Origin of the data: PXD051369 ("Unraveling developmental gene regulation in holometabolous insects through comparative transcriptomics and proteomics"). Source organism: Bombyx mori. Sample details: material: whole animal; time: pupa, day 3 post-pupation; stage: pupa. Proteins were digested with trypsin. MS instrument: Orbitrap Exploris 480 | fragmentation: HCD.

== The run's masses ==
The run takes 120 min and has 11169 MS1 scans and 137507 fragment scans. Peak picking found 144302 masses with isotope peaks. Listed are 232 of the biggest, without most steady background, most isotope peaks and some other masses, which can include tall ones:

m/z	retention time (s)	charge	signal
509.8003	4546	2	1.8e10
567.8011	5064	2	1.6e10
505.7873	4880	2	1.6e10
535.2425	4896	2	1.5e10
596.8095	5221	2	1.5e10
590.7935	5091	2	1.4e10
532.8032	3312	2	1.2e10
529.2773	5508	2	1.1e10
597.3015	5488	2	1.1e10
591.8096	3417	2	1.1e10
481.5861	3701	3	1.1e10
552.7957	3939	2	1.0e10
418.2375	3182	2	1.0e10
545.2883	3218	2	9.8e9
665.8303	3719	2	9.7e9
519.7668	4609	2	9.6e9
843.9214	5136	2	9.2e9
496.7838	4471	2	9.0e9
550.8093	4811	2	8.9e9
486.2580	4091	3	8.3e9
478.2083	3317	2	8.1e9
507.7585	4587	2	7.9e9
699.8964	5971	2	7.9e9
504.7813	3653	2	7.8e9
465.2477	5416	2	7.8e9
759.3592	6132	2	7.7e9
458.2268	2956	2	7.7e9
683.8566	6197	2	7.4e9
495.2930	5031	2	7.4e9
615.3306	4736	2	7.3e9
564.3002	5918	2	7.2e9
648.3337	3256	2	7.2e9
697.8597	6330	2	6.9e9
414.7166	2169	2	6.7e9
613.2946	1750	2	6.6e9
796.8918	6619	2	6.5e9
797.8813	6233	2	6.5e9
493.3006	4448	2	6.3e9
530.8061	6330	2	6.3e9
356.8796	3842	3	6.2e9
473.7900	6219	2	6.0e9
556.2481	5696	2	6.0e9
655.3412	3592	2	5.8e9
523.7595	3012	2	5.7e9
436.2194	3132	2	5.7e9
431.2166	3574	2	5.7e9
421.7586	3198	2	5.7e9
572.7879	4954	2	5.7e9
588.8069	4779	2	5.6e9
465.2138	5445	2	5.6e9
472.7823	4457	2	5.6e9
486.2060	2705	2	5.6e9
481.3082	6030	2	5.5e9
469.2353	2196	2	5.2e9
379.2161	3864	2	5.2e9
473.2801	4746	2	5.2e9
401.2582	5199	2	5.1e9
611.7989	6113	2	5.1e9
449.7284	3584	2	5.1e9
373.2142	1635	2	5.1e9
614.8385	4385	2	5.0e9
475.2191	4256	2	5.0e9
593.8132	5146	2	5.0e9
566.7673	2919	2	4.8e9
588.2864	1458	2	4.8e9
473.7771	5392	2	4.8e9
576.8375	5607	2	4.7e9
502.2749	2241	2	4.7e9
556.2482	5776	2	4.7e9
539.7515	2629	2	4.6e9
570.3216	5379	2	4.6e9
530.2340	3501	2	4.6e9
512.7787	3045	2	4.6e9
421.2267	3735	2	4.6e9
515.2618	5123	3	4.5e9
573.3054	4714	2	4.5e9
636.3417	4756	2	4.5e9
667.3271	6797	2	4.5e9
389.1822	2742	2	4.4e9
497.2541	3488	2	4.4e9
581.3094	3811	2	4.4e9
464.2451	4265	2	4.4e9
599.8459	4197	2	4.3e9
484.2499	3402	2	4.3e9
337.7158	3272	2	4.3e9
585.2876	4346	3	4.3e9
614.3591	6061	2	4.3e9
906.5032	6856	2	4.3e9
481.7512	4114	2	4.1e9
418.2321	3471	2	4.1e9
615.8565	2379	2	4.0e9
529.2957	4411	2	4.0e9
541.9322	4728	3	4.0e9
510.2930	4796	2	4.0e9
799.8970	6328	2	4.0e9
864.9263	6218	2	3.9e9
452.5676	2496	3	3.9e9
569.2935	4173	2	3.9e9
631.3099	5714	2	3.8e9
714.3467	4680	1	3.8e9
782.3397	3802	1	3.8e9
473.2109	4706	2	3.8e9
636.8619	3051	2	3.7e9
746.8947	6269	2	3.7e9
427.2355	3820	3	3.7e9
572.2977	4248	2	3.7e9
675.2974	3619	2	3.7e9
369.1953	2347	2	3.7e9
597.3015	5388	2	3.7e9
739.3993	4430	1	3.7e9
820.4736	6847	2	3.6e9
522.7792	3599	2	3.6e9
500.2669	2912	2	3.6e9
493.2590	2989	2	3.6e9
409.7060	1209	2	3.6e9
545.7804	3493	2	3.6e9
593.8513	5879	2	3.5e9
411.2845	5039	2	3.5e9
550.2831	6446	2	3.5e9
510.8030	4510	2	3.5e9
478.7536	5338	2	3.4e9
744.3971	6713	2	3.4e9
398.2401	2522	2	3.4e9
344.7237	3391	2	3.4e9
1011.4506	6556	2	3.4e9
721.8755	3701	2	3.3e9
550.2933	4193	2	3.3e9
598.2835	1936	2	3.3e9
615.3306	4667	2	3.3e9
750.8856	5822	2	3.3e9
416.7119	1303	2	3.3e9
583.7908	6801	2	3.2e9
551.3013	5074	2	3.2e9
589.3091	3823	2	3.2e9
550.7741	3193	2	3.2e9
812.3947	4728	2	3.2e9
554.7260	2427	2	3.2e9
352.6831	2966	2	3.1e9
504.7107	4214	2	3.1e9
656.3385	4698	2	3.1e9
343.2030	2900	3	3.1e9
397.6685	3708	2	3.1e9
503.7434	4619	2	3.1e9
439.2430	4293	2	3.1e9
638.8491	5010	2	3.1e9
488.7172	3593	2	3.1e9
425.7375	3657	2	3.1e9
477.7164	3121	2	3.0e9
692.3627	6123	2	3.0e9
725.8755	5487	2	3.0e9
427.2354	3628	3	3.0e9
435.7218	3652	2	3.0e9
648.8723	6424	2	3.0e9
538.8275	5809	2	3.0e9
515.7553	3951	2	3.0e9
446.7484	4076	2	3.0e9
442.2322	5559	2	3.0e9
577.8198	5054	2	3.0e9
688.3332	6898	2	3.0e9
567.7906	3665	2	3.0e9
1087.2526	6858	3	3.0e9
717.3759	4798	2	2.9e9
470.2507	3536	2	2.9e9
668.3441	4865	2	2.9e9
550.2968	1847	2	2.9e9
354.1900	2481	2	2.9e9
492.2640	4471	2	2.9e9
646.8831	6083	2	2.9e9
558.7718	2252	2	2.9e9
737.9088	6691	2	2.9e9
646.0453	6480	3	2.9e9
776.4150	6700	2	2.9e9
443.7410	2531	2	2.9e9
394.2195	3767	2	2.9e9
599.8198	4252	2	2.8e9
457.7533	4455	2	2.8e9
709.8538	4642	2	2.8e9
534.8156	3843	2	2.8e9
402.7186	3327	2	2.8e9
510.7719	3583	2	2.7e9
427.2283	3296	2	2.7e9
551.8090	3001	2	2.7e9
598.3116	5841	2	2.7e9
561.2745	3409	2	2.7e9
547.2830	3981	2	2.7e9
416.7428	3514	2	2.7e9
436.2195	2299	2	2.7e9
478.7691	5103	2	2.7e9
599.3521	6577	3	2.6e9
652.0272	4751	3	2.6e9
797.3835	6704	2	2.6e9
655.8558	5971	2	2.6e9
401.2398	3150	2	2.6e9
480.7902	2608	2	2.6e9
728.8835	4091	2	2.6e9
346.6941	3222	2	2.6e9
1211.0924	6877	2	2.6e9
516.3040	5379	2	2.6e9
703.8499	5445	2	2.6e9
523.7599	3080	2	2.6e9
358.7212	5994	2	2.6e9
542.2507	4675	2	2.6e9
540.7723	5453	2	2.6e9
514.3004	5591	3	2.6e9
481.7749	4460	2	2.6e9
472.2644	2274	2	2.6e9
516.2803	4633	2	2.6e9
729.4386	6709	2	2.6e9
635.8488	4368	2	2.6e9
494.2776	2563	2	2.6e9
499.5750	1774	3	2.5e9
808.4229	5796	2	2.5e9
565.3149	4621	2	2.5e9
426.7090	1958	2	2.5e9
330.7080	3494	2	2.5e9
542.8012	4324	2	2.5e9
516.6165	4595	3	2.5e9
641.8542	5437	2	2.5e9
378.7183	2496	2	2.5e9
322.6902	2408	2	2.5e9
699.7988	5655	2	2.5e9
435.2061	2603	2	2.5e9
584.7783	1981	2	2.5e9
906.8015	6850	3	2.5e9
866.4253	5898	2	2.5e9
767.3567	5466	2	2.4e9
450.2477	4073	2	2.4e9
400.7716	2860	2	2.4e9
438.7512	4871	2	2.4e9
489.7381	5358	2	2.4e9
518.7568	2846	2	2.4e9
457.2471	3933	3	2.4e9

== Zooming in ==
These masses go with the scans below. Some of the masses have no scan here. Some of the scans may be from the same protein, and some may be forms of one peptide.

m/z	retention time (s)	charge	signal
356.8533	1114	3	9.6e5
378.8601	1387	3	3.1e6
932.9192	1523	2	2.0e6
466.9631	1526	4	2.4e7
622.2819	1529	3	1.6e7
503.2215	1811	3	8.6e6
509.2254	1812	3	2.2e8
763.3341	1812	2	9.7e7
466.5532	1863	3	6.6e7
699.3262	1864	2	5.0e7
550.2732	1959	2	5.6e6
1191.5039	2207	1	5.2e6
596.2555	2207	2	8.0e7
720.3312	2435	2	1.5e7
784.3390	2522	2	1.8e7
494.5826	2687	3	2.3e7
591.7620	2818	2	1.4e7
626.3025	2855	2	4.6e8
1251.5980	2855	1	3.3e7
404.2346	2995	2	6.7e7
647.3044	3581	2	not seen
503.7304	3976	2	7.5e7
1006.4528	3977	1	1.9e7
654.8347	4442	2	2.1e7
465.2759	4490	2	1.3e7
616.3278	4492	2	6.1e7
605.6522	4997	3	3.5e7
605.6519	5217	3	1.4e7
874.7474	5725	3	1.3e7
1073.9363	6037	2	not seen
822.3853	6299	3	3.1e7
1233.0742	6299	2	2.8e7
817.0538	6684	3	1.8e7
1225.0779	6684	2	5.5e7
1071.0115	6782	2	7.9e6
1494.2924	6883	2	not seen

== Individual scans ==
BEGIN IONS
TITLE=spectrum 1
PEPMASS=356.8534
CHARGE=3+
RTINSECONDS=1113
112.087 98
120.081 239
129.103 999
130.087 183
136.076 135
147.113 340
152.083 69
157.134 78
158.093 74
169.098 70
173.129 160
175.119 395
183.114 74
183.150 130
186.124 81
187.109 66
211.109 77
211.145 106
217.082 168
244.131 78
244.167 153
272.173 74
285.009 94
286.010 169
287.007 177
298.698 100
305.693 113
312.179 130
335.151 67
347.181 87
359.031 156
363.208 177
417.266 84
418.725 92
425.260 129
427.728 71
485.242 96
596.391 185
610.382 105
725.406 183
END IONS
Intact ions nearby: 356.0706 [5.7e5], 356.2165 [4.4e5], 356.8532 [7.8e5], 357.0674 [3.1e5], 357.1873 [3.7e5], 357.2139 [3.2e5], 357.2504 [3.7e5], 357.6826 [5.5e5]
Fragment ions: immonium R-17 (112.087), y1-17 (158.093), y1 (175.119), a2 (187.109), y5^2+ (305.693), y2 (312.179), y6^2+ (363.208), y7-18^2+ (418.725), y3 (425.260), y7^2+ (427.728), y8^2+ (485.242), y5 (610.382), y6 (725.406)
Peptide: VDEN[Deamidated]GKIHR [almost certain]
Protein: Ubiquitin-ribosomal protein eS31 fusion protein (UBI2, Q9XXZ5)

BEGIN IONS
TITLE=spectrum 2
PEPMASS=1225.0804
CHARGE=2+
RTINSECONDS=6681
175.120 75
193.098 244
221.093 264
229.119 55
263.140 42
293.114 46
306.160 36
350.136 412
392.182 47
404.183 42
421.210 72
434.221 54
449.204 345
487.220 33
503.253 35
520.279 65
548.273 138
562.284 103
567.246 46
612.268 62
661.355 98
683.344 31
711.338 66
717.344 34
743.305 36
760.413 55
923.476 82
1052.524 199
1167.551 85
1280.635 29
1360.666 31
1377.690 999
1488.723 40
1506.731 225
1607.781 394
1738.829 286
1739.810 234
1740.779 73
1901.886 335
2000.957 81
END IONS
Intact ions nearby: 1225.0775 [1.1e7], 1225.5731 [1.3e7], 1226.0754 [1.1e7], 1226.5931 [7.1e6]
Fragment ions: y1 (175.120), a2 (193.098), b2 (221.093), int EV (229.119), int VY (263.140), int YE (293.114), y2 (306.160), b3 (350.136), int YEV (392.182), a4 (421.210), y3 (434.221), b4 (449.204), a5 (520.279), b5 (548.273), y4 (562.284), a6 (683.344), b6 (711.338), int PIDEYV (717.344), y6 (760.413), y7 (923.476), y8 (1052.524), y9 (1167.551), y10 (1280.635), y11-17 (1360.666), y11 (1377.690), y12-18 (1488.723), y12 (1506.731), y13 (1607.781), y14 (1738.829), y15 (1901.886), y16 (2000.957)
Peptide: GYEVVYMTEPIDEYVVQQMR [almost certain]
Protein: Heat shock protein 83 (Hsp83, Q9BLC5)

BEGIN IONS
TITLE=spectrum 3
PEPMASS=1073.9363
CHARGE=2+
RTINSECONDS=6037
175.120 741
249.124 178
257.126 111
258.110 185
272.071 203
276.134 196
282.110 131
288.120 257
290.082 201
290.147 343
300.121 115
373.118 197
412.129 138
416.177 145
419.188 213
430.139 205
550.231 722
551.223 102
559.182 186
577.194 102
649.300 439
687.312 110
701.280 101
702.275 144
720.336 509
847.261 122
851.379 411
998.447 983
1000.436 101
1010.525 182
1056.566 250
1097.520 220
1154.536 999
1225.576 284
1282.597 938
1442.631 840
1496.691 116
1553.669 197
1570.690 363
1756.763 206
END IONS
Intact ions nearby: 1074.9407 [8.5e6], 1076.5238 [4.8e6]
Fragment ions: y1 (175.120), int EQ (258.110), b2-18 (272.071), int TGE (288.120), b2 (290.082), y2 (290.147), b3-18 (373.118), int TGEQ (416.177), y3 (419.188), b4-18 (430.139), y4 (550.231), b5-18 (559.182), b5 (577.194), y5 (649.300), y6 (720.336), y7 (851.379), y8 (998.447), y9 (1097.520), y10 (1154.536), y11 (1225.576), y12 (1282.597), y13 (1442.631), y14-17 (1553.669), y14 (1570.690), y16 (1756.763)
Peptide: EC[Carbamidomethyl]TGEQC[Carbamidomethyl]GAGVFMAVMEDR [almost certain]
Protein: Ubiquitin-ribosomal protein eS31 fusion protein (UBI2, Q9XXZ5)

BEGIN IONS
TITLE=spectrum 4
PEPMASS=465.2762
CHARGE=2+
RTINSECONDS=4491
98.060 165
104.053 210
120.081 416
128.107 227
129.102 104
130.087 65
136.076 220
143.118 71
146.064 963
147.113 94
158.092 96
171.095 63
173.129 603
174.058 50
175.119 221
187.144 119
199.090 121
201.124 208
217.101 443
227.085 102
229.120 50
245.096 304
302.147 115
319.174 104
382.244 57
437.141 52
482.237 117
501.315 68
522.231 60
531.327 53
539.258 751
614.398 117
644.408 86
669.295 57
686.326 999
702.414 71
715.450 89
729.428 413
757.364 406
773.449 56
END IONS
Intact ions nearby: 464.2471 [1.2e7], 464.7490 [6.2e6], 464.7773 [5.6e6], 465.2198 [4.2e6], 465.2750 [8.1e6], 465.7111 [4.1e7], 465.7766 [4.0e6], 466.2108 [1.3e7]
Fragment ions: y1-17 (158.092), a2 (173.129), y1 (175.119), b2 (201.124), y4 (501.315), y5 (614.398), y6 (729.428)
Peptide: SIDLNIVR [almost certain]
Protein: RHD domain-containing protein (100124425, A0A8R2LW60)

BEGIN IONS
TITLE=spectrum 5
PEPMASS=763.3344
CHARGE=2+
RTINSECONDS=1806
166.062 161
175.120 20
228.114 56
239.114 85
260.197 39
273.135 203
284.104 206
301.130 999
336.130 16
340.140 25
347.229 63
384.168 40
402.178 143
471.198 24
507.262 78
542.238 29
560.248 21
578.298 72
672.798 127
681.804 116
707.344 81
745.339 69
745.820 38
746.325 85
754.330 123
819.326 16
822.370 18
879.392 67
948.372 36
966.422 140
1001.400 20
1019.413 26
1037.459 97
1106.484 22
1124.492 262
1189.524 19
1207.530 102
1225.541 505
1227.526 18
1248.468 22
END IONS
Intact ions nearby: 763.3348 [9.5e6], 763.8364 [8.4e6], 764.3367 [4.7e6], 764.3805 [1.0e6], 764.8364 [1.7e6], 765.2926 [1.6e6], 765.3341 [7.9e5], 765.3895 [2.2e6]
Fragment ions: int HT (239.114), y2 (260.197), a2 (273.135), b2 (301.130), y3 (347.229), b3-18 (384.168), b3 (402.178), b4-18 (471.198), y4 (507.262), b5-18 (542.238), b5 (560.248), y5 (578.298), y13-18^2+ (672.798), y13^2+ (681.804), y6 (707.344), p-18^2+ (754.330), b8 (819.326), y7 (822.370), y8 (879.392), b9 (948.372), y9 (966.422), b10-18 (1001.400), b10 (1019.413), y10 (1037.459), y11-18 (1106.484), y11 (1124.492), y12-18 (1207.530), y12 (1225.541), b12-18 (1248.468)
Peptide: YHTSASGDEAC[Carbamidomethyl]SLK [almost certain]
Protein: Heat shock protein 83 (Hsp83, Q9BLC5)

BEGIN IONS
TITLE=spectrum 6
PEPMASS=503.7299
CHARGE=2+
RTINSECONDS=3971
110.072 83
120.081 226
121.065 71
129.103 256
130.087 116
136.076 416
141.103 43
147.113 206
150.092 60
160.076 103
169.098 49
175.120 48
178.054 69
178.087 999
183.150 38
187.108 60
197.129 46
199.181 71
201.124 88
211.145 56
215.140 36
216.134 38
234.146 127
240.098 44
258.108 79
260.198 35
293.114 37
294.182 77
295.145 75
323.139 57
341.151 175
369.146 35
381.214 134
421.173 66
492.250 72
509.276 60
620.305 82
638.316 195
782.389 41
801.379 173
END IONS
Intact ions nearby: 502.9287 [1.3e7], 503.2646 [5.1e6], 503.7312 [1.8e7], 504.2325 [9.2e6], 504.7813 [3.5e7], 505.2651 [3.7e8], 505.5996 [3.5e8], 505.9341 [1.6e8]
Fragment ions: immonium F (120.081), y1-18 (129.103), y1-17 (130.087), immonium Y (136.076), y1 (147.113), a1 (178.087), y2-18 (216.134), y2 (234.146), int EQ-18 (240.098), int EQ (258.108), int YE (293.114), a2 (341.151), b2 (369.146), y3 (381.214), int YEQ (421.173), y4-17 (492.250), y4 (509.276), y5-18 (620.305), y5 (638.316), y6 (801.379)
Peptide: [Acetyl]-YYEQFSK [highly likely]
Protein: Heat shock protein 83 (Hsp83, Q9BLC5)

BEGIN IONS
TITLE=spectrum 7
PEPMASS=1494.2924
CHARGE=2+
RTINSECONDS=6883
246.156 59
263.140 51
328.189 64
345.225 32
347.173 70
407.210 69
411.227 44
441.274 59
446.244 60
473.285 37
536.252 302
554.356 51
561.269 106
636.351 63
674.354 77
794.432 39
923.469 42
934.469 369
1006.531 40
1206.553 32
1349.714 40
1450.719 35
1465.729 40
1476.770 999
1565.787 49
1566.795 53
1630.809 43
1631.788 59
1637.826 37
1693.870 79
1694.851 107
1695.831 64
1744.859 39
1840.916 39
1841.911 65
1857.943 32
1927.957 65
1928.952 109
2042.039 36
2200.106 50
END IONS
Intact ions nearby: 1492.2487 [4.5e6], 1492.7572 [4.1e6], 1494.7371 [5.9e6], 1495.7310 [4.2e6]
Fragment ions: b3 (328.189), b4 (441.274), b5 (554.356), y7 (794.432), y8 (923.469), y19-17^2+ (1006.531), y15 (1630.809)
Peptide: DLVILLYETALLSSGFTLDEPQVHASR [highly likely]
Protein: Heat shock protein 83 (Hsp83, Q9BLC5)

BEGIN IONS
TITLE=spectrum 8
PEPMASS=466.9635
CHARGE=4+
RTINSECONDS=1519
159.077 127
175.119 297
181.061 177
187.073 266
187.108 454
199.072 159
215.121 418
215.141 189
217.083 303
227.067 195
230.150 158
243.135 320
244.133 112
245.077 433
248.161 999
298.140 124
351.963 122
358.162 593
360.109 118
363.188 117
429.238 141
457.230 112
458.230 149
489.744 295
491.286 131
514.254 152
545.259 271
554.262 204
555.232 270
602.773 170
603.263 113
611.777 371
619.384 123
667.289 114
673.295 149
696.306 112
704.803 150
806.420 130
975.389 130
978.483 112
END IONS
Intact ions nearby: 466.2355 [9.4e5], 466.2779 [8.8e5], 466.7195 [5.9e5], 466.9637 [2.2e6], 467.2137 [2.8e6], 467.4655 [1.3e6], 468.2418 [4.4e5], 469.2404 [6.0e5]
Fragment ions: int GE-28 (159.077), int GE (187.073), int DT-18 (199.072), a2 (215.141), int DT (217.083), int ED-18 (227.067), y2-18 (230.150), b2 (243.135), int ED (245.077), y2 (248.161), b3 (358.162), y3 (363.188), a4 (429.238), b4 (457.230), y8^2+ (489.744), y4 (491.286), b5 (514.254), y9-18^2+ (545.259), y9^2+ (554.262), y10-18^2+ (602.773), y10-17^2+ (603.263), y10^2+ (611.777), y5 (619.384), y11-18^2+ (667.289), y12-17^2+ (696.306), y12^2+ (704.803), y8 (978.483)
Peptide: IEDVGEDEDEDKKDTK [almost certain]
Protein: Heat shock protein 83 (Hsp83, Q9BLC5)

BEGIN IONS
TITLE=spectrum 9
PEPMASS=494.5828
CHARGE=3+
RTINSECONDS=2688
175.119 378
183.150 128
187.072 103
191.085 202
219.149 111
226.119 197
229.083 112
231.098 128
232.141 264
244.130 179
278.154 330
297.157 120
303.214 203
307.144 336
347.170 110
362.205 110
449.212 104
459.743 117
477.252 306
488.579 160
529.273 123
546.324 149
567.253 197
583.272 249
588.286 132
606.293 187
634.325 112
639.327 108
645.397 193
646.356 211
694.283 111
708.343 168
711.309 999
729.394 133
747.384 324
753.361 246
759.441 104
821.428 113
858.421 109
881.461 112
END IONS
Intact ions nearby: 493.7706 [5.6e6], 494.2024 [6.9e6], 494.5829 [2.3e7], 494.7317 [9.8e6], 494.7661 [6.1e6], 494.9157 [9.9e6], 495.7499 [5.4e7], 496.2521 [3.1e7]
Fragment ions: a2 (231.098), y2 (307.144), y4 (477.252), p-18^3+ (488.579), b5-18 (583.272), y5-18 (588.286), y5 (606.293), y6 (753.361), y7 (881.461)
Peptide: EEDKVKFEGLC[Carbamidomethyl]K [highly likely]
Protein: Heat shock protein 83 (Hsp83, Q9BLC5)

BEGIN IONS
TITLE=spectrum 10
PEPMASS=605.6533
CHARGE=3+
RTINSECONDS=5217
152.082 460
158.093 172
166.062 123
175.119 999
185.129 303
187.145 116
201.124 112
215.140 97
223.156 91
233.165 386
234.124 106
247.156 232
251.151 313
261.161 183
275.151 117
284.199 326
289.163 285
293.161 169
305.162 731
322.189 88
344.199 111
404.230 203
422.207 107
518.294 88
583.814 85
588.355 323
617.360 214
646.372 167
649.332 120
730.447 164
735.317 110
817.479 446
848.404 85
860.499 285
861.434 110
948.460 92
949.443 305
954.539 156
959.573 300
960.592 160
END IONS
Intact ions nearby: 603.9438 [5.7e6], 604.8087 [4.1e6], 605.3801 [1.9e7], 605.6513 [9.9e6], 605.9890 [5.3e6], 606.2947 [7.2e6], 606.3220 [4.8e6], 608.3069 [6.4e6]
Fragment ions: a1 (152.082), y1-17 (158.093), y1 (175.119), b2-18 (275.151), b2 (293.161), b3 (422.207), y4 (518.294), y10^2+ (583.814), y5 (617.360), b5 (649.332), y6 (730.447), y7 (817.479), y8 (954.539)
Peptide: [Acetyl]-HLEINPDHSIVETLR [more likely than not]
Protein: Heat shock protein 83 (Hsp83, Q9BLC5), if the peptide is right

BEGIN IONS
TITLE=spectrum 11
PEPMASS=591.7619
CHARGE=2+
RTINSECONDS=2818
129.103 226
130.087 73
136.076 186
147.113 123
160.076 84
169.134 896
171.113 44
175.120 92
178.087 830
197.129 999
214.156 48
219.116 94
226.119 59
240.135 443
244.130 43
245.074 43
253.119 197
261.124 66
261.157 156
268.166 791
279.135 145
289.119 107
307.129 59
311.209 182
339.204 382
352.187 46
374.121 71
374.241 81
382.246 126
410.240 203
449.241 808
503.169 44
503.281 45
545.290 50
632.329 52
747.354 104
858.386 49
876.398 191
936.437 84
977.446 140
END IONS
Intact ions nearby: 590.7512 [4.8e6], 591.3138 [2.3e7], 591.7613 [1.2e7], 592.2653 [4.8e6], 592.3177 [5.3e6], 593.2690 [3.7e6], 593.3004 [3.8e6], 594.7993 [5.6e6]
Fragment ions: y1-18 (129.103), y1-17 (130.087), immonium Y (136.076), y1 (147.113), a1 (178.087), y2-17 (244.130), y2 (261.157), a2 (279.135), b2-18 (289.119), b2 (307.129), int EDE (374.121), y3 (374.241), y4 (503.281), y5 (632.329), y6 (747.354), y7-18 (858.386), y7 (876.398), y8 (977.446)
Peptide: [Acetyl]-YTEDEELNK [highly likely]
Protein: Heat shock protein 83 (Hsp83, Q9BLC5)

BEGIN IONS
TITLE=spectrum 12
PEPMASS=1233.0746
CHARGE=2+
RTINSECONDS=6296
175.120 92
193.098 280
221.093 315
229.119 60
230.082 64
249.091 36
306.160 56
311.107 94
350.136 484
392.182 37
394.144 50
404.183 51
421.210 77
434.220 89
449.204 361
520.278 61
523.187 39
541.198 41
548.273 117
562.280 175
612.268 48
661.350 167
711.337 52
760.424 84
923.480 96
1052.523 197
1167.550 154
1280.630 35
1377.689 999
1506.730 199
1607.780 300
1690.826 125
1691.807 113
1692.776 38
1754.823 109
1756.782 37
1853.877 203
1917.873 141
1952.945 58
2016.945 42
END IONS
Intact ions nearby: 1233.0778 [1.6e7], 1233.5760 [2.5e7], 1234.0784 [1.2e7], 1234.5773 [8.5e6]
Compared with scan 2, this peptide measures about 15.99 Da heavier. Recurring here: that scan's y4, y7, y8, y9, y10, y11, y12 and y13. Shifted by that mass: that scan's y14 to 1754.823, y15 to 1917.873, y16 to 2016.945.
Fragment ions: y1 (175.120), a2 (193.098), b2 (221.093), int EV (229.119), int M[Oxidation]T (249.091), y2 (306.160), int YM[Oxidation] (311.107), b3 (350.136), int YEV (392.182), a4 (421.210), y3 (434.220), b4 (449.204), a5 (520.278), int YM[Oxidation]TE (541.198), b5 (548.273), y4 (562.280), y5 (661.350), b6 (711.337), y7 (923.480), y8 (1052.523), y9 (1167.550), y10 (1280.630), y11 (1377.689), y12 (1506.730), y13 (1607.780), y14-64 (1690.826), y14 (1754.823), y15-64 (1853.877), y15 (1917.873), y16-64 (1952.945), y16 (2016.945)
Peptide: GYEVVYM[Oxidation]TEPIDEYVVQQMR [almost certain]
Protein: Heat shock protein 83 (Hsp83, Q9BLC5)

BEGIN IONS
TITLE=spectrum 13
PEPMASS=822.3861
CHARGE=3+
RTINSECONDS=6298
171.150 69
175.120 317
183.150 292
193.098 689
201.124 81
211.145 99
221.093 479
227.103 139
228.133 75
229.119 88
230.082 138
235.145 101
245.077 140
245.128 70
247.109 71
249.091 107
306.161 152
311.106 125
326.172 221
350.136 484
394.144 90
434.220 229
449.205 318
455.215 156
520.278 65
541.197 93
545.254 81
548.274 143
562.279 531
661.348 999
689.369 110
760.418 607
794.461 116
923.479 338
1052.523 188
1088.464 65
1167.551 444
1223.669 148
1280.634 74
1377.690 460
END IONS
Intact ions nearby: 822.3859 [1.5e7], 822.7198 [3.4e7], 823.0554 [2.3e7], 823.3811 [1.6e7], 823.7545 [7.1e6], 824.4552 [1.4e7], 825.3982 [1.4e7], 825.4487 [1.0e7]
The same neutral mass as scan 12, at another charge and at about the same time. Recurring here: that scan's y3, y4, y5, y7, y8, y9, y10 and y11.
Fragment ions: y1 (175.120), int PI-28 (183.150), a2 (193.098), int EV-28 (201.124), int PI (211.145), b2 (221.093), int EP (227.103), int VQ (228.133), int EV (229.119), int DE (245.077), int M[Oxidation]T (249.091), y2 (306.161), int YM[Oxidation] (311.106), int PID (326.172), b3 (350.136), y3 (434.220), b4 (449.205), int EPID (455.215), a5 (520.278), int YM[Oxidation]TE (541.197), y4-17 (545.254), b5 (548.274), y4 (562.279), y5 (661.348), y6 (760.418), y7 (923.479), y8 (1052.523), b9 (1088.464), y9 (1167.551), y10 (1280.634), y11 (1377.690)
Peptide: GYEVVYM[Oxidation]TEPIDEYVVQQMR [almost certain]
Protein: Heat shock protein 83 (Hsp83, Q9BLC5)

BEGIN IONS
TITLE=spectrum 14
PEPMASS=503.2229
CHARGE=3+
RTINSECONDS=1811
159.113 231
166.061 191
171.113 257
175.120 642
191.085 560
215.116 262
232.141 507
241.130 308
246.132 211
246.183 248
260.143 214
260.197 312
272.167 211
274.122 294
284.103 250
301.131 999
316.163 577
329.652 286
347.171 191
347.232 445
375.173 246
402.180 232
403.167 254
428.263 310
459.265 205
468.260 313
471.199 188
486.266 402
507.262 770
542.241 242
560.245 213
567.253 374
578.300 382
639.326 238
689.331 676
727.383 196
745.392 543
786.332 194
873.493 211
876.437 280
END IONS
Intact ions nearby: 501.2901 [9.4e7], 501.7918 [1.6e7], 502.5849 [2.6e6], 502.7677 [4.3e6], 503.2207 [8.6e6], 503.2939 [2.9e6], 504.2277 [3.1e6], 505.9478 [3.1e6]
Fragment ions: y2 (260.197), b2 (301.131), y3 (347.232), b3 (402.180), b4-18 (471.199), y4 (507.262), b5-18 (542.241), b5 (560.245), y5 (578.300), y6 (689.331)
Peptide: YHTSASGDE[Dehydrated]AC[Carbamidomethyl]SLK [about even]; else YHTSASGD[Dehydrated]EAC[Carbamidomethyl]SLK [less likely]; else YHTSAS[Dehydrated]GDEAC[Carbamidomethyl]SLK [less likely]
Same sequence; the site is what is uncertain.
Protein: Heat shock protein 83 (Hsp83, Q9BLC5)

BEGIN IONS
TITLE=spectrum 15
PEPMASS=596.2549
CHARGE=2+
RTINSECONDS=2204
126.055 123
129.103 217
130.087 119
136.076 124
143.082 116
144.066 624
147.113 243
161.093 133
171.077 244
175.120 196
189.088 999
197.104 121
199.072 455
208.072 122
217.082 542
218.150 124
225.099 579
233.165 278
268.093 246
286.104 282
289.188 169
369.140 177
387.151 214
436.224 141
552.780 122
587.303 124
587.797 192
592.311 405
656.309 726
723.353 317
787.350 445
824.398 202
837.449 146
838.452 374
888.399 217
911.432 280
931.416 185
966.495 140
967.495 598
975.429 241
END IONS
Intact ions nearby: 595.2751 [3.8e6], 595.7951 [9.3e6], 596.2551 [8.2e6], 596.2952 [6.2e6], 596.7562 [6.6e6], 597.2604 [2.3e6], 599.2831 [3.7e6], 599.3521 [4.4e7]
Fragment ions: y1-18 (129.103), y1-17 (130.087), immonium Y (136.076), int AA (143.082), y1 (147.113), a2 (189.088), b2-18 (199.072), b2 (217.082), y2 (218.150), b3-18 (286.104), y3 (289.188), b4-18 (387.151), y4 (436.224), y6-64 (592.311), y6 (656.309), y7-64 (723.353), y7 (787.350), y8-64 (824.398), y8 (888.399), y9-64 (911.432), y9 (975.429)
Peptide: DTSTMGYM[Oxidation]AAK [almost certain]
Protein: Heat shock protein 83 (Hsp83, Q9BLC5)

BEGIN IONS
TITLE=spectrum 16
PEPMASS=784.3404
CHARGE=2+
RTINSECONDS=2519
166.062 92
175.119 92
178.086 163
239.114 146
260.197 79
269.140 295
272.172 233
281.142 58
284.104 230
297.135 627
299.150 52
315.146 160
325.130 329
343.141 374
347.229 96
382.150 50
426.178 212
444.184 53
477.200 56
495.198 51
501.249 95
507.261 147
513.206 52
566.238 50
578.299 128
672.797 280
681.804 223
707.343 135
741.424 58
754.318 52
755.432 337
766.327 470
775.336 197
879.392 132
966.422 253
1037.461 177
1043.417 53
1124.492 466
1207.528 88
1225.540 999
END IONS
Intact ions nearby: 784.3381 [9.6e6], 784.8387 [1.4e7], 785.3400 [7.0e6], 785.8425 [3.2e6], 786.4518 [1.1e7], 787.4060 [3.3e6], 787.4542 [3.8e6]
Against scan 5, this peptide measures about 42.01 Da heavier. Recurring here: scan 5's y5, y6, y8, y9, y10, y11, y12 and y13^2+. Shifted by that mass: that scan's b2 to 343.141, b3 to 444.184.
Fragment ions: a1 (178.086), int HT (239.114), y2 (260.197), a2 (315.146), b2-18 (325.130), b2 (343.141), y3 (347.229), b3-18 (426.178), b3 (444.184), y4 (507.261), b4-18 (513.206), y5 (578.299), y13-18^2+ (672.797), y13^2+ (681.804), y6 (707.343), p-18^2+ (775.336), y8 (879.392), y9 (966.422), y10 (1037.461), b10-18 (1043.417), y11 (1124.492), y12-18 (1207.528), y12 (1225.540)
Peptide: [Acetyl]-YHTSASGDEAC[Carbamidomethyl]SLK [highly likely]
Protein: Heat shock protein 83 (Hsp83, Q9BLC5)

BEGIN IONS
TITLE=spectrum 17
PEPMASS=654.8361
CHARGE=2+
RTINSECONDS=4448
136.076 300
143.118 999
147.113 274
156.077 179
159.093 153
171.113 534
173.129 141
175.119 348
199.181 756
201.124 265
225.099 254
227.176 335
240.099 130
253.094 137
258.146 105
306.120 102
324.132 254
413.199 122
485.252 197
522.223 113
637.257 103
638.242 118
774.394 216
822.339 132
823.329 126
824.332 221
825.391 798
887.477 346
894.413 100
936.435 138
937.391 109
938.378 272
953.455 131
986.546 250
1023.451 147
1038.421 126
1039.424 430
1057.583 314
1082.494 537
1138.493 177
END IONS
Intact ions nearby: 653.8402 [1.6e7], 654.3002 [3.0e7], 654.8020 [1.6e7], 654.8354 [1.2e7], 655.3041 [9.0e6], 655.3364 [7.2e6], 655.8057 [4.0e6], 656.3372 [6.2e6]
Fragment ions: immonium Y (136.076), y1 (175.119), a2 (199.181), b2 (227.176), y6^2+ (413.199), y3 (485.252), y6 (825.391), y7 (953.455), y8 (1082.494)
Peptide: IIEQPQDYFR [almost certain]
Protein: RHD domain-containing protein (100124425, A0A8R2LW60)

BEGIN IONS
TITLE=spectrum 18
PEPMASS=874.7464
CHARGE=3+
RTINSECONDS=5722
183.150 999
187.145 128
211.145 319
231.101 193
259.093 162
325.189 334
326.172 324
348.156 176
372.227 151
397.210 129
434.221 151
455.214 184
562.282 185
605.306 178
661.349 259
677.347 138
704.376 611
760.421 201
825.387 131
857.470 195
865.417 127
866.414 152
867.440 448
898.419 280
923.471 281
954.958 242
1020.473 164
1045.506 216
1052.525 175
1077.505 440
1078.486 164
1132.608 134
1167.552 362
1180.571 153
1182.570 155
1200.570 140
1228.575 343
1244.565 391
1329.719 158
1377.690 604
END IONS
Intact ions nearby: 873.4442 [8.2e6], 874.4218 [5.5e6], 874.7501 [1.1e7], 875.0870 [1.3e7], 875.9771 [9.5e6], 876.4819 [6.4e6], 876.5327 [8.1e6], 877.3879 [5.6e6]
Fragment ions: int PID (326.172), y3 (434.221), int EPID (455.214), y4 (562.282), b5 (605.306), y5 (661.349), b6 (704.376), y6 (760.421), b7 (867.440), y8 (1052.525), y9 (1167.552), b10-64 (1180.571), b10 (1244.565), y11 (1377.690)
Peptide: RGYEVVYM[Oxidation]TEPIDEYVVQQMR with an M+1 precursor [highly likely]
Protein: Heat shock protein 83 (Hsp83, Q9BLC5)

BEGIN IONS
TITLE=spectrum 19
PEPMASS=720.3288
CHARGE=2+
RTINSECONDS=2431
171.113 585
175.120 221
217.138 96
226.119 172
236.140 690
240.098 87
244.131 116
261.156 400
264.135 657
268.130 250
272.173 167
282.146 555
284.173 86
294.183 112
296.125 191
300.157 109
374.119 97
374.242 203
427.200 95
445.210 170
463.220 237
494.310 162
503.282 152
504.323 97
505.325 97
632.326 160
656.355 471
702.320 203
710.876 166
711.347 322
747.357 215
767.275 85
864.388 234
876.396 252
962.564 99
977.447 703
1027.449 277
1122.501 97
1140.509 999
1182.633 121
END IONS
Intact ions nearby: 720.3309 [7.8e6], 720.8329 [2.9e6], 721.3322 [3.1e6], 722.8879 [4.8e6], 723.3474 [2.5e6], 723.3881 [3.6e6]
Against scan 11, this peptide measures about 257.13 Da heavier. The peaks in common include scan 11's y2, y3, y4, y5, y6, y7 and y8.
Fragment ions: y2-17 (244.131), y2 (261.156), b2-18 (282.146), b2 (300.157), int EDE (374.119), y3 (374.242), b3-18 (445.210), b3 (463.220), y4 (503.282), y5 (632.326), y6 (747.357), y7 (876.396), y8 (977.447), y9-18 (1122.501), y9 (1140.509)
Peptide: [Acetyl]-EKYTEDEELNK [more likely than not]; else EK[Acetyl]YTEDEELNK [less likely]
Same sequence; the site is what is uncertain.
Protein: Heat shock protein 83 (Hsp83, Q9BLC5)

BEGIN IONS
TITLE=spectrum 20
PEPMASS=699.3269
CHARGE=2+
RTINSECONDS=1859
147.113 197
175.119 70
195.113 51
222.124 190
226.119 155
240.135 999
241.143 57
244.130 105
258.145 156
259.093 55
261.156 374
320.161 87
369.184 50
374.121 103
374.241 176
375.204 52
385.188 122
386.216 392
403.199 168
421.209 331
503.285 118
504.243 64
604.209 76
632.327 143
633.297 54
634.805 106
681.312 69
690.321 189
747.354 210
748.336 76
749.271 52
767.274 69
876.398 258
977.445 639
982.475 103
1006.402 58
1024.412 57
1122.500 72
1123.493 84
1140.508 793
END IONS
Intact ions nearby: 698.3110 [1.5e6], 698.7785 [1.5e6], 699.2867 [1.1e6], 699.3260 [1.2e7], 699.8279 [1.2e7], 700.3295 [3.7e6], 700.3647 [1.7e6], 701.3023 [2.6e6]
Compared with scan 11, this peptide measures about 215.13 Da heavier. Shared peaks include scan 11's y1, y2, y3, y4, y5, y6, y7 and y8.
Fragment ions: y1 (147.113), b2-18 (240.135), y2-17 (244.130), b2 (258.145), int EE (259.093), y2 (261.156), int EDE (374.121), y3 (374.241), b3-18 (403.199), b3 (421.209), y4 (503.285), b4-18 (504.243), y5 (632.327), y10^2+ (634.805), p-18^2+ (690.321), y6 (747.354), y7 (876.398), y8 (977.445), b8-18 (1006.402), b8 (1024.412), y9-18 (1122.500), y9-18 isotope (1123.493), y9 (1140.508)
Peptide: EKYTEDEELNK [almost certain]
Protein: Heat shock protein 83 (Hsp83, Q9BLC5)

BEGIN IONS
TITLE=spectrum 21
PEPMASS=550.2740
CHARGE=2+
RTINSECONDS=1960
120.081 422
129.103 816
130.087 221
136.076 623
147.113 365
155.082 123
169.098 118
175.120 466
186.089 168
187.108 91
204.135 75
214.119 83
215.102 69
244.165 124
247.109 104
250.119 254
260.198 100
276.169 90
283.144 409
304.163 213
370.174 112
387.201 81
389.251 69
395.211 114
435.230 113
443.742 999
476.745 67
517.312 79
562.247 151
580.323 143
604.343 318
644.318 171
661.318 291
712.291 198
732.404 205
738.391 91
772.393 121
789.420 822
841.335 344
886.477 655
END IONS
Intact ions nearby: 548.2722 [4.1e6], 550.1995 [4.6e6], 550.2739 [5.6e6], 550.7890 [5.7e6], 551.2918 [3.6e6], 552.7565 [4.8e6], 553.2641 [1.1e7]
Fragment ions: immonium F (120.081), y1-18 (129.103), y1-17 (130.087), immonium Y (136.076), y1 (147.113), y2-17 (187.108), y2 (204.135), a2 (283.144), y7^2+ (395.211), y8^2+ (476.745), y5 (562.247), y6 (661.318), y7-17 (772.393), y7 (789.420)
Peptide: FYKVDENGK [almost certain]
Protein: Ubiquitin-ribosomal protein eS31 fusion protein (UBI2, Q9XXZ5)
Likely also present: VNPGQSQITR (2+, m/z 550.30): y1 (175.120), b2 (214.119), y2 (276.169), y3 (389.251), y4 (517.312), y5 (604.343), y6 (732.404), y8 (886.477)

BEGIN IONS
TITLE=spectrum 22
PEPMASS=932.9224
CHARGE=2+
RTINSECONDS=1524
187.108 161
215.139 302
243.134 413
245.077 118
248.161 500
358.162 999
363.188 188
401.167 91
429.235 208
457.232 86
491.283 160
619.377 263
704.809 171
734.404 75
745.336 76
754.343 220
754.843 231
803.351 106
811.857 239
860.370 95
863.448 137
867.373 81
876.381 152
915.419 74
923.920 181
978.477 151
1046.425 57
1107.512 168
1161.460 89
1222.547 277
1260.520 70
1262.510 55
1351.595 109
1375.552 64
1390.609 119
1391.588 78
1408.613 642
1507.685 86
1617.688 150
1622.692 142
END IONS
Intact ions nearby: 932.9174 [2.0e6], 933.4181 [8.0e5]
Same neutral mass as scan 8, in a different charge state and at about the same time. Shared peaks include scan 8's b3, b4, y2, y3, y4, y5, y8 and y12^2+.
Fragment ions: a2 (215.139), b2 (243.134), int ED (245.077), y2 (248.161), b3 (358.162), y3 (363.188), int EDVG (401.167), a4 (429.235), b4 (457.232), y4 (491.283), y5 (619.377), y12^2+ (704.809), y6 (734.404), y13-18^2+ (745.336), y13^2+ (754.343), y13^2+ isotope (754.843), y14-17^2+ (803.351), y14^2+ (811.857), y7 (863.448), y15-18^2+ (867.373), y15^2+ (876.381), p-18^2+ (923.920), y8 (978.477), y9 (1107.512), y10 (1222.547), y11 (1351.595), y12-18 (1390.609), y12-17 (1391.588), y12 (1408.613), y13 (1507.685), b14 (1617.688), y14 (1622.692)
Peptide: IEDVGEDEDEDKKDTK [almost certain]
Protein: Heat shock protein 83 (Hsp83, Q9BLC5)

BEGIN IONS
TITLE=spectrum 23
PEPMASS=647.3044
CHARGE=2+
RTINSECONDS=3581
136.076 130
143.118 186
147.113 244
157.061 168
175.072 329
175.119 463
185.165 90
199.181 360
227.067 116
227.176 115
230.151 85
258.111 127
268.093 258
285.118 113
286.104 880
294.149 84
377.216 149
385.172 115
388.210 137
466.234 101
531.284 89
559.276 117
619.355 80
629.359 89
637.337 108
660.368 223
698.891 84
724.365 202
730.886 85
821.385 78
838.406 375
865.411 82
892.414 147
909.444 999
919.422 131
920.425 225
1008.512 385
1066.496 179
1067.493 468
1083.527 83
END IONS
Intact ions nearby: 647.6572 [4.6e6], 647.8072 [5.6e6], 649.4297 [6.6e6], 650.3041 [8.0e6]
Fragment ions: int SS-18 (157.061), int SS (175.072), y1 (175.119), a2 (258.111), b2-18 (268.093), b2 (286.104), b3 (385.172), y5 (637.337), y6 (724.365), y7-17 (821.385), y7 (838.406), y8-17 (892.414), y8 (909.444), y9 (1008.512)
Peptide: [Acetyl]-DQVANSSFVER [more likely than not]
Protein: Heat shock protein 83 (Hsp83, Q9BLC5), if the peptide is right

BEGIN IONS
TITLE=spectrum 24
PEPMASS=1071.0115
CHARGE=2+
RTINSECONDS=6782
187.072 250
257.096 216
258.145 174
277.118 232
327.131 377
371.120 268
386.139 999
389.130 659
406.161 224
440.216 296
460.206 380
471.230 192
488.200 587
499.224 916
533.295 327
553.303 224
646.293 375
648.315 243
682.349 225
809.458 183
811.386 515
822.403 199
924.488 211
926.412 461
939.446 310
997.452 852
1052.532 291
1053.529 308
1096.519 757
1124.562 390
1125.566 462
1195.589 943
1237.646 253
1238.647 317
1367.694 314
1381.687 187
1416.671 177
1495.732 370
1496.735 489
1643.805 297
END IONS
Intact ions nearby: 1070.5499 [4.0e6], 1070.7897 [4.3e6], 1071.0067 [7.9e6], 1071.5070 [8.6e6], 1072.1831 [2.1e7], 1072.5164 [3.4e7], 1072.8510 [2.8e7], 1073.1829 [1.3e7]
Fragment ions: b2 (257.096), b3 (386.139), int FEE (406.161), a4 (471.230), b4 (499.224), b5 (646.293), y6 (809.458), y7 (924.488), y8 (1053.529), y9 (1124.562), y9 isotope (1125.566), y10 (1237.646), y10 isotope (1238.647), y12 (1495.732), y12 isotope (1496.735)
Peptide: C[Pyro-carbamidomethyl]LELFEELAEDKENYKK [more likely than not]
Protein: Heat shock protein 83 (Hsp83, Q9BLC5), if the peptide is right

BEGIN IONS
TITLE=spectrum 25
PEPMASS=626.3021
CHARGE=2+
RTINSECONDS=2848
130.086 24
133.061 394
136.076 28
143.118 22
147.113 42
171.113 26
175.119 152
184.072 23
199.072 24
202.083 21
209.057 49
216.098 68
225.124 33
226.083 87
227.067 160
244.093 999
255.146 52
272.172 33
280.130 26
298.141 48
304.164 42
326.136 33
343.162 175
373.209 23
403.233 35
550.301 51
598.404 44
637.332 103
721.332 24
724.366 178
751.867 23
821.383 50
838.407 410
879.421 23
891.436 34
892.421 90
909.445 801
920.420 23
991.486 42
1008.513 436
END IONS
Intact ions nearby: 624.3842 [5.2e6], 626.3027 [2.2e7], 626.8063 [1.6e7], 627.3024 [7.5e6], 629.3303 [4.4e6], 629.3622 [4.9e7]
Fragment ions: int VA-28 (143.118), int VA (171.113), y1 (175.119), int NS-18 (184.072), int NS (202.083), a2 (216.098), b2-18 (226.083), b2-17 (227.067), b2 (244.093), y2 (304.164), b3-17 (326.136), b3 (343.162), y3 (403.233), y4 (550.301), y5 (637.332), y6 (724.366), y7-17 (821.383), y7 (838.407), y8-18 (891.436), y8-17 (892.421), y8 (909.445), y9-17 (991.486), y9 (1008.513)
Peptide: DQVANSSFVER [almost certain]
Protein: Heat shock protein 83 (Hsp83, Q9BLC5)

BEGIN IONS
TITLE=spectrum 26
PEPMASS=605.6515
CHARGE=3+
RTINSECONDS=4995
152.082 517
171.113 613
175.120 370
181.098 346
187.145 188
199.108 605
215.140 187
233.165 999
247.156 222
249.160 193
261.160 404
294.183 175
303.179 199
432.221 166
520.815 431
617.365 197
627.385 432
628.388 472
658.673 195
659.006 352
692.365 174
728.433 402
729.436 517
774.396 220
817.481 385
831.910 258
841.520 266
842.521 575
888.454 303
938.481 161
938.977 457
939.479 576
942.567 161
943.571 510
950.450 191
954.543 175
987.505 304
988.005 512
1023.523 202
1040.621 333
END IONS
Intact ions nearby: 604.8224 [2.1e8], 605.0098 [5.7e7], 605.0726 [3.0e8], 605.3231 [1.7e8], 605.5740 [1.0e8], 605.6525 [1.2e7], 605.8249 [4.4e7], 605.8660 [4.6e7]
Fragment ions: a1 (152.082), y1 (175.120), y5 (617.365), y7 (817.481), y8 (954.543)
Peptide: [Acetyl]-HLEINPDHSIVETLR [less likely]
Protein: Heat shock protein 83 (Hsp83, Q9BLC5), if the peptide is right

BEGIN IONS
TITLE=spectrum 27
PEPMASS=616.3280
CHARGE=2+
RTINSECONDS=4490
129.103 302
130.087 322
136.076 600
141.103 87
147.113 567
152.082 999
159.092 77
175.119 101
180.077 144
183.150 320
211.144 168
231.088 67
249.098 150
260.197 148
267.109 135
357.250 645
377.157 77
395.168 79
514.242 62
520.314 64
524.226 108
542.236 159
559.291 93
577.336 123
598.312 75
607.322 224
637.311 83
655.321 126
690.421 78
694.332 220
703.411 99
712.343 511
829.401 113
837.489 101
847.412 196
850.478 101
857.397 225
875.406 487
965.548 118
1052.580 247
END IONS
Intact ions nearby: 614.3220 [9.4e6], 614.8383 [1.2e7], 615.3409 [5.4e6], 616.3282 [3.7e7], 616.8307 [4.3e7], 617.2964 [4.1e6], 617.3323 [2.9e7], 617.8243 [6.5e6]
Fragment ions: y1-18 (129.103), y1-17 (130.087), immonium Y (136.076), y1 (147.113), a1 (152.082), b1 (180.077), int PI-28 (183.150), int PI (211.144), b2-18 (249.098), y2 (260.197), b2 (267.109), y3 (357.250), b3-18 (377.157), b3 (395.168), a4 (514.242), y4 (520.314), b4-18 (524.226), b4 (542.236), y5 (577.336), p-18^2+ (607.322), b5-18 (637.311), b5 (655.321), y6 (690.421), b6-18 (694.332), b6 (712.343), y7 (837.489), a7 (847.412), b7-18 (857.397), b7 (875.406), y8 (965.548), y9 (1052.580)
Peptide: [Acetyl]-HSQFIGYPIK [highly likely]
Protein: Heat shock protein 83 (Hsp83, Q9BLC5)

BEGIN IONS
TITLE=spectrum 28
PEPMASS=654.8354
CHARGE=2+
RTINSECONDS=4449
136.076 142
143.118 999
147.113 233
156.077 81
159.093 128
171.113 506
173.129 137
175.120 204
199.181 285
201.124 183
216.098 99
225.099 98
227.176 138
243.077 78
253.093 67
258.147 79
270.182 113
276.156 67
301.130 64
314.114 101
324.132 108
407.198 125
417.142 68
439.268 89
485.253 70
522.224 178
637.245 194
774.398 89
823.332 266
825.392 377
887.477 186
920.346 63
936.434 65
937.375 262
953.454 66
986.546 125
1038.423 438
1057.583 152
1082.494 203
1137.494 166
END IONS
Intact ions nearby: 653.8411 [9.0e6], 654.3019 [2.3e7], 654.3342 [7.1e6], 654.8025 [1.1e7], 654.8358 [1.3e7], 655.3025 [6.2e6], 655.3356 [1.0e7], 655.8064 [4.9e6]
The same precursor as scan 17 and at about the same time. Recurring here: that scan's b2, y1, y3, y6, y7 and y8.
Fragment ions: immonium Y (136.076), y1 (175.120), a2 (199.181), b2 (227.176), y3 (485.253), y6 (825.392), y7 (953.454), y8 (1082.494)
Peptide: IIEQPQDYFR [almost certain]
Protein: RHD domain-containing protein (100124425, A0A8R2LW60)

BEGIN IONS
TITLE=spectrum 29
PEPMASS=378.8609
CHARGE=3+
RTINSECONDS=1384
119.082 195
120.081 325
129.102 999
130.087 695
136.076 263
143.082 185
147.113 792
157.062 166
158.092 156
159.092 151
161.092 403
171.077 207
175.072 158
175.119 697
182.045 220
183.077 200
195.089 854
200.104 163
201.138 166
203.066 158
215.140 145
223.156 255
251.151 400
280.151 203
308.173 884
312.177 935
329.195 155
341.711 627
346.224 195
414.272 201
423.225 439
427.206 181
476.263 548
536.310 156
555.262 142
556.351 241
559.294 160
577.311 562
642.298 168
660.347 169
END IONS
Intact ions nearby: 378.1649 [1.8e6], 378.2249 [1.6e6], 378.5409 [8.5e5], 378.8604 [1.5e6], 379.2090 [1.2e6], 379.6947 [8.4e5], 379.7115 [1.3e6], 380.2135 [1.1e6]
Fragment ions: y1-17 (158.092), y1 (175.119), a2 (223.156), b2 (251.151), y2 (312.177), b3-18 (346.224), y3 (427.206), y5 (555.262), y6 (642.298)
Peptide: HLLESGADHR [almost certain]
Protein: RHD domain-containing protein (100124425, A0A8R2LW60)

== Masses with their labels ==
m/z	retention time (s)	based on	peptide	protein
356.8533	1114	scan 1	VDEN[Deamidated]GKIHR	UBI2
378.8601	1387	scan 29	HLLESGADHR	RHD domain-containing protein (A0A8R2LW60)
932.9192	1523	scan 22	IEDVGEDEDEDKKDTK	Hsp83
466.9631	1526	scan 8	IEDVGEDEDEDKKDTK	Hsp83
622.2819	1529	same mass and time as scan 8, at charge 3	IEDVGEDEDEDKKDTK	Hsp83
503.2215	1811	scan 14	YHTSASGDE[Dehydrated]AC[Carbamidomethyl]SLK (site uncertain)	Hsp83
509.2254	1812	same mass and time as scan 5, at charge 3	YHTSASGDEAC[Carbamidomethyl]SLK	Hsp83
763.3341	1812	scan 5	YHTSASGDEAC[Carbamidomethyl]SLK	Hsp83
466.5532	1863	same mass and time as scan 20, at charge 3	EKYTEDEELNK	Hsp83
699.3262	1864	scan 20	EKYTEDEELNK	Hsp83
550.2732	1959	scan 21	FYKVDENGK	UBI2
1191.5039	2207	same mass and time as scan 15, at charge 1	DTSTMGYM[Oxidation]AAK	Hsp83
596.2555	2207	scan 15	DTSTMGYM[Oxidation]AAK	Hsp83
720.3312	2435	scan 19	[Acetyl]-EKYTEDEELNK (site uncertain)	Hsp83
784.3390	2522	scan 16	[Acetyl]-YHTSASGDEAC[Carbamidomethyl]SLK	Hsp83
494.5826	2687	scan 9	EEDKVKFEGLC[Carbamidomethyl]K	Hsp83
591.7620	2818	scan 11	[Acetyl]-YTEDEELNK	Hsp83
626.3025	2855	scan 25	DQVANSSFVER	Hsp83
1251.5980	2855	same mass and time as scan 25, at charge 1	DQVANSSFVER	Hsp83
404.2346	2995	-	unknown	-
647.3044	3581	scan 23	[Acetyl]-DQVANSSFVER (uncertain)	Hsp83, if the peptide is right
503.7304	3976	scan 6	[Acetyl]-YYEQFSK	Hsp83
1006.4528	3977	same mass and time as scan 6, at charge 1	[Acetyl]-YYEQFSK	Hsp83
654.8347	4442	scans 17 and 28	IIEQPQDYFR	RHD domain-containing protein (A0A8R2LW60)
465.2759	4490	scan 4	SIDLNIVR	RHD domain-containing protein (A0A8R2LW60)
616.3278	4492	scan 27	[Acetyl]-HSQFIGYPIK	Hsp83
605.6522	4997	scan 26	[Acetyl]-HLEINPDHSIVETLR (only a guess)	Hsp83, if the peptide is right
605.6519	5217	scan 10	[Acetyl]-HLEINPDHSIVETLR (uncertain)	Hsp83, if the peptide is right
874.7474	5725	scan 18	RGYEVVYM[Oxidation]TEPIDEYVVQQMR with an M+1 precursor	Hsp83
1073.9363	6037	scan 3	EC[Carbamidomethyl]TGEQC[Carbamidomethyl]GAGVFMAVMEDR	UBI2
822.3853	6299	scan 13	GYEVVYM[Oxidation]TEPIDEYVVQQMR	Hsp83
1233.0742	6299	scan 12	GYEVVYM[Oxidation]TEPIDEYVVQQMR	Hsp83
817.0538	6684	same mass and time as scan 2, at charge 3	GYEVVYMTEPIDEYVVQQMR	Hsp83
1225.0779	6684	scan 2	GYEVVYMTEPIDEYVVQQMR	Hsp83
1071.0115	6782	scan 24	C[Pyro-carbamidomethyl]LELFEELAEDKENYKK (uncertain)	Hsp83, if the peptide is right
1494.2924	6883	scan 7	DLVILLYETALLSSGFTLDEPQVHASR	Hsp83

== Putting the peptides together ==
- Scans 1, 3 and 21: 3 peptides of Ubiquitin-ribosomal protein eS31 fusion protein (UBI2, Q9XXZ5). These scans cover residues 105-116 and 120-138 of its 155 residues.
- Scans 2, 5, 6, 7, 8, 9, 11, 12, 13, 14, 15, 16, 18, 19, 20, 22, 25 and 27: 12 peptides of Heat shock protein 83 (Hsp83, Q9BLC5). These scans cover residues 205-214, 244-259, 267-277, 422-428, 450-463, 485-495, 499-519, 547-558, 606-616 and 646-672 of its 716 residues. Scans 10, 23, 24 and 26 may belong here too.
- Scans 4, 17, 28 and 29: 3 peptides of RHD domain-containing protein (100124425, A0A8R2LW60). These scans cover residues 56-65, 192-199 and 714-723 of its 954 residues.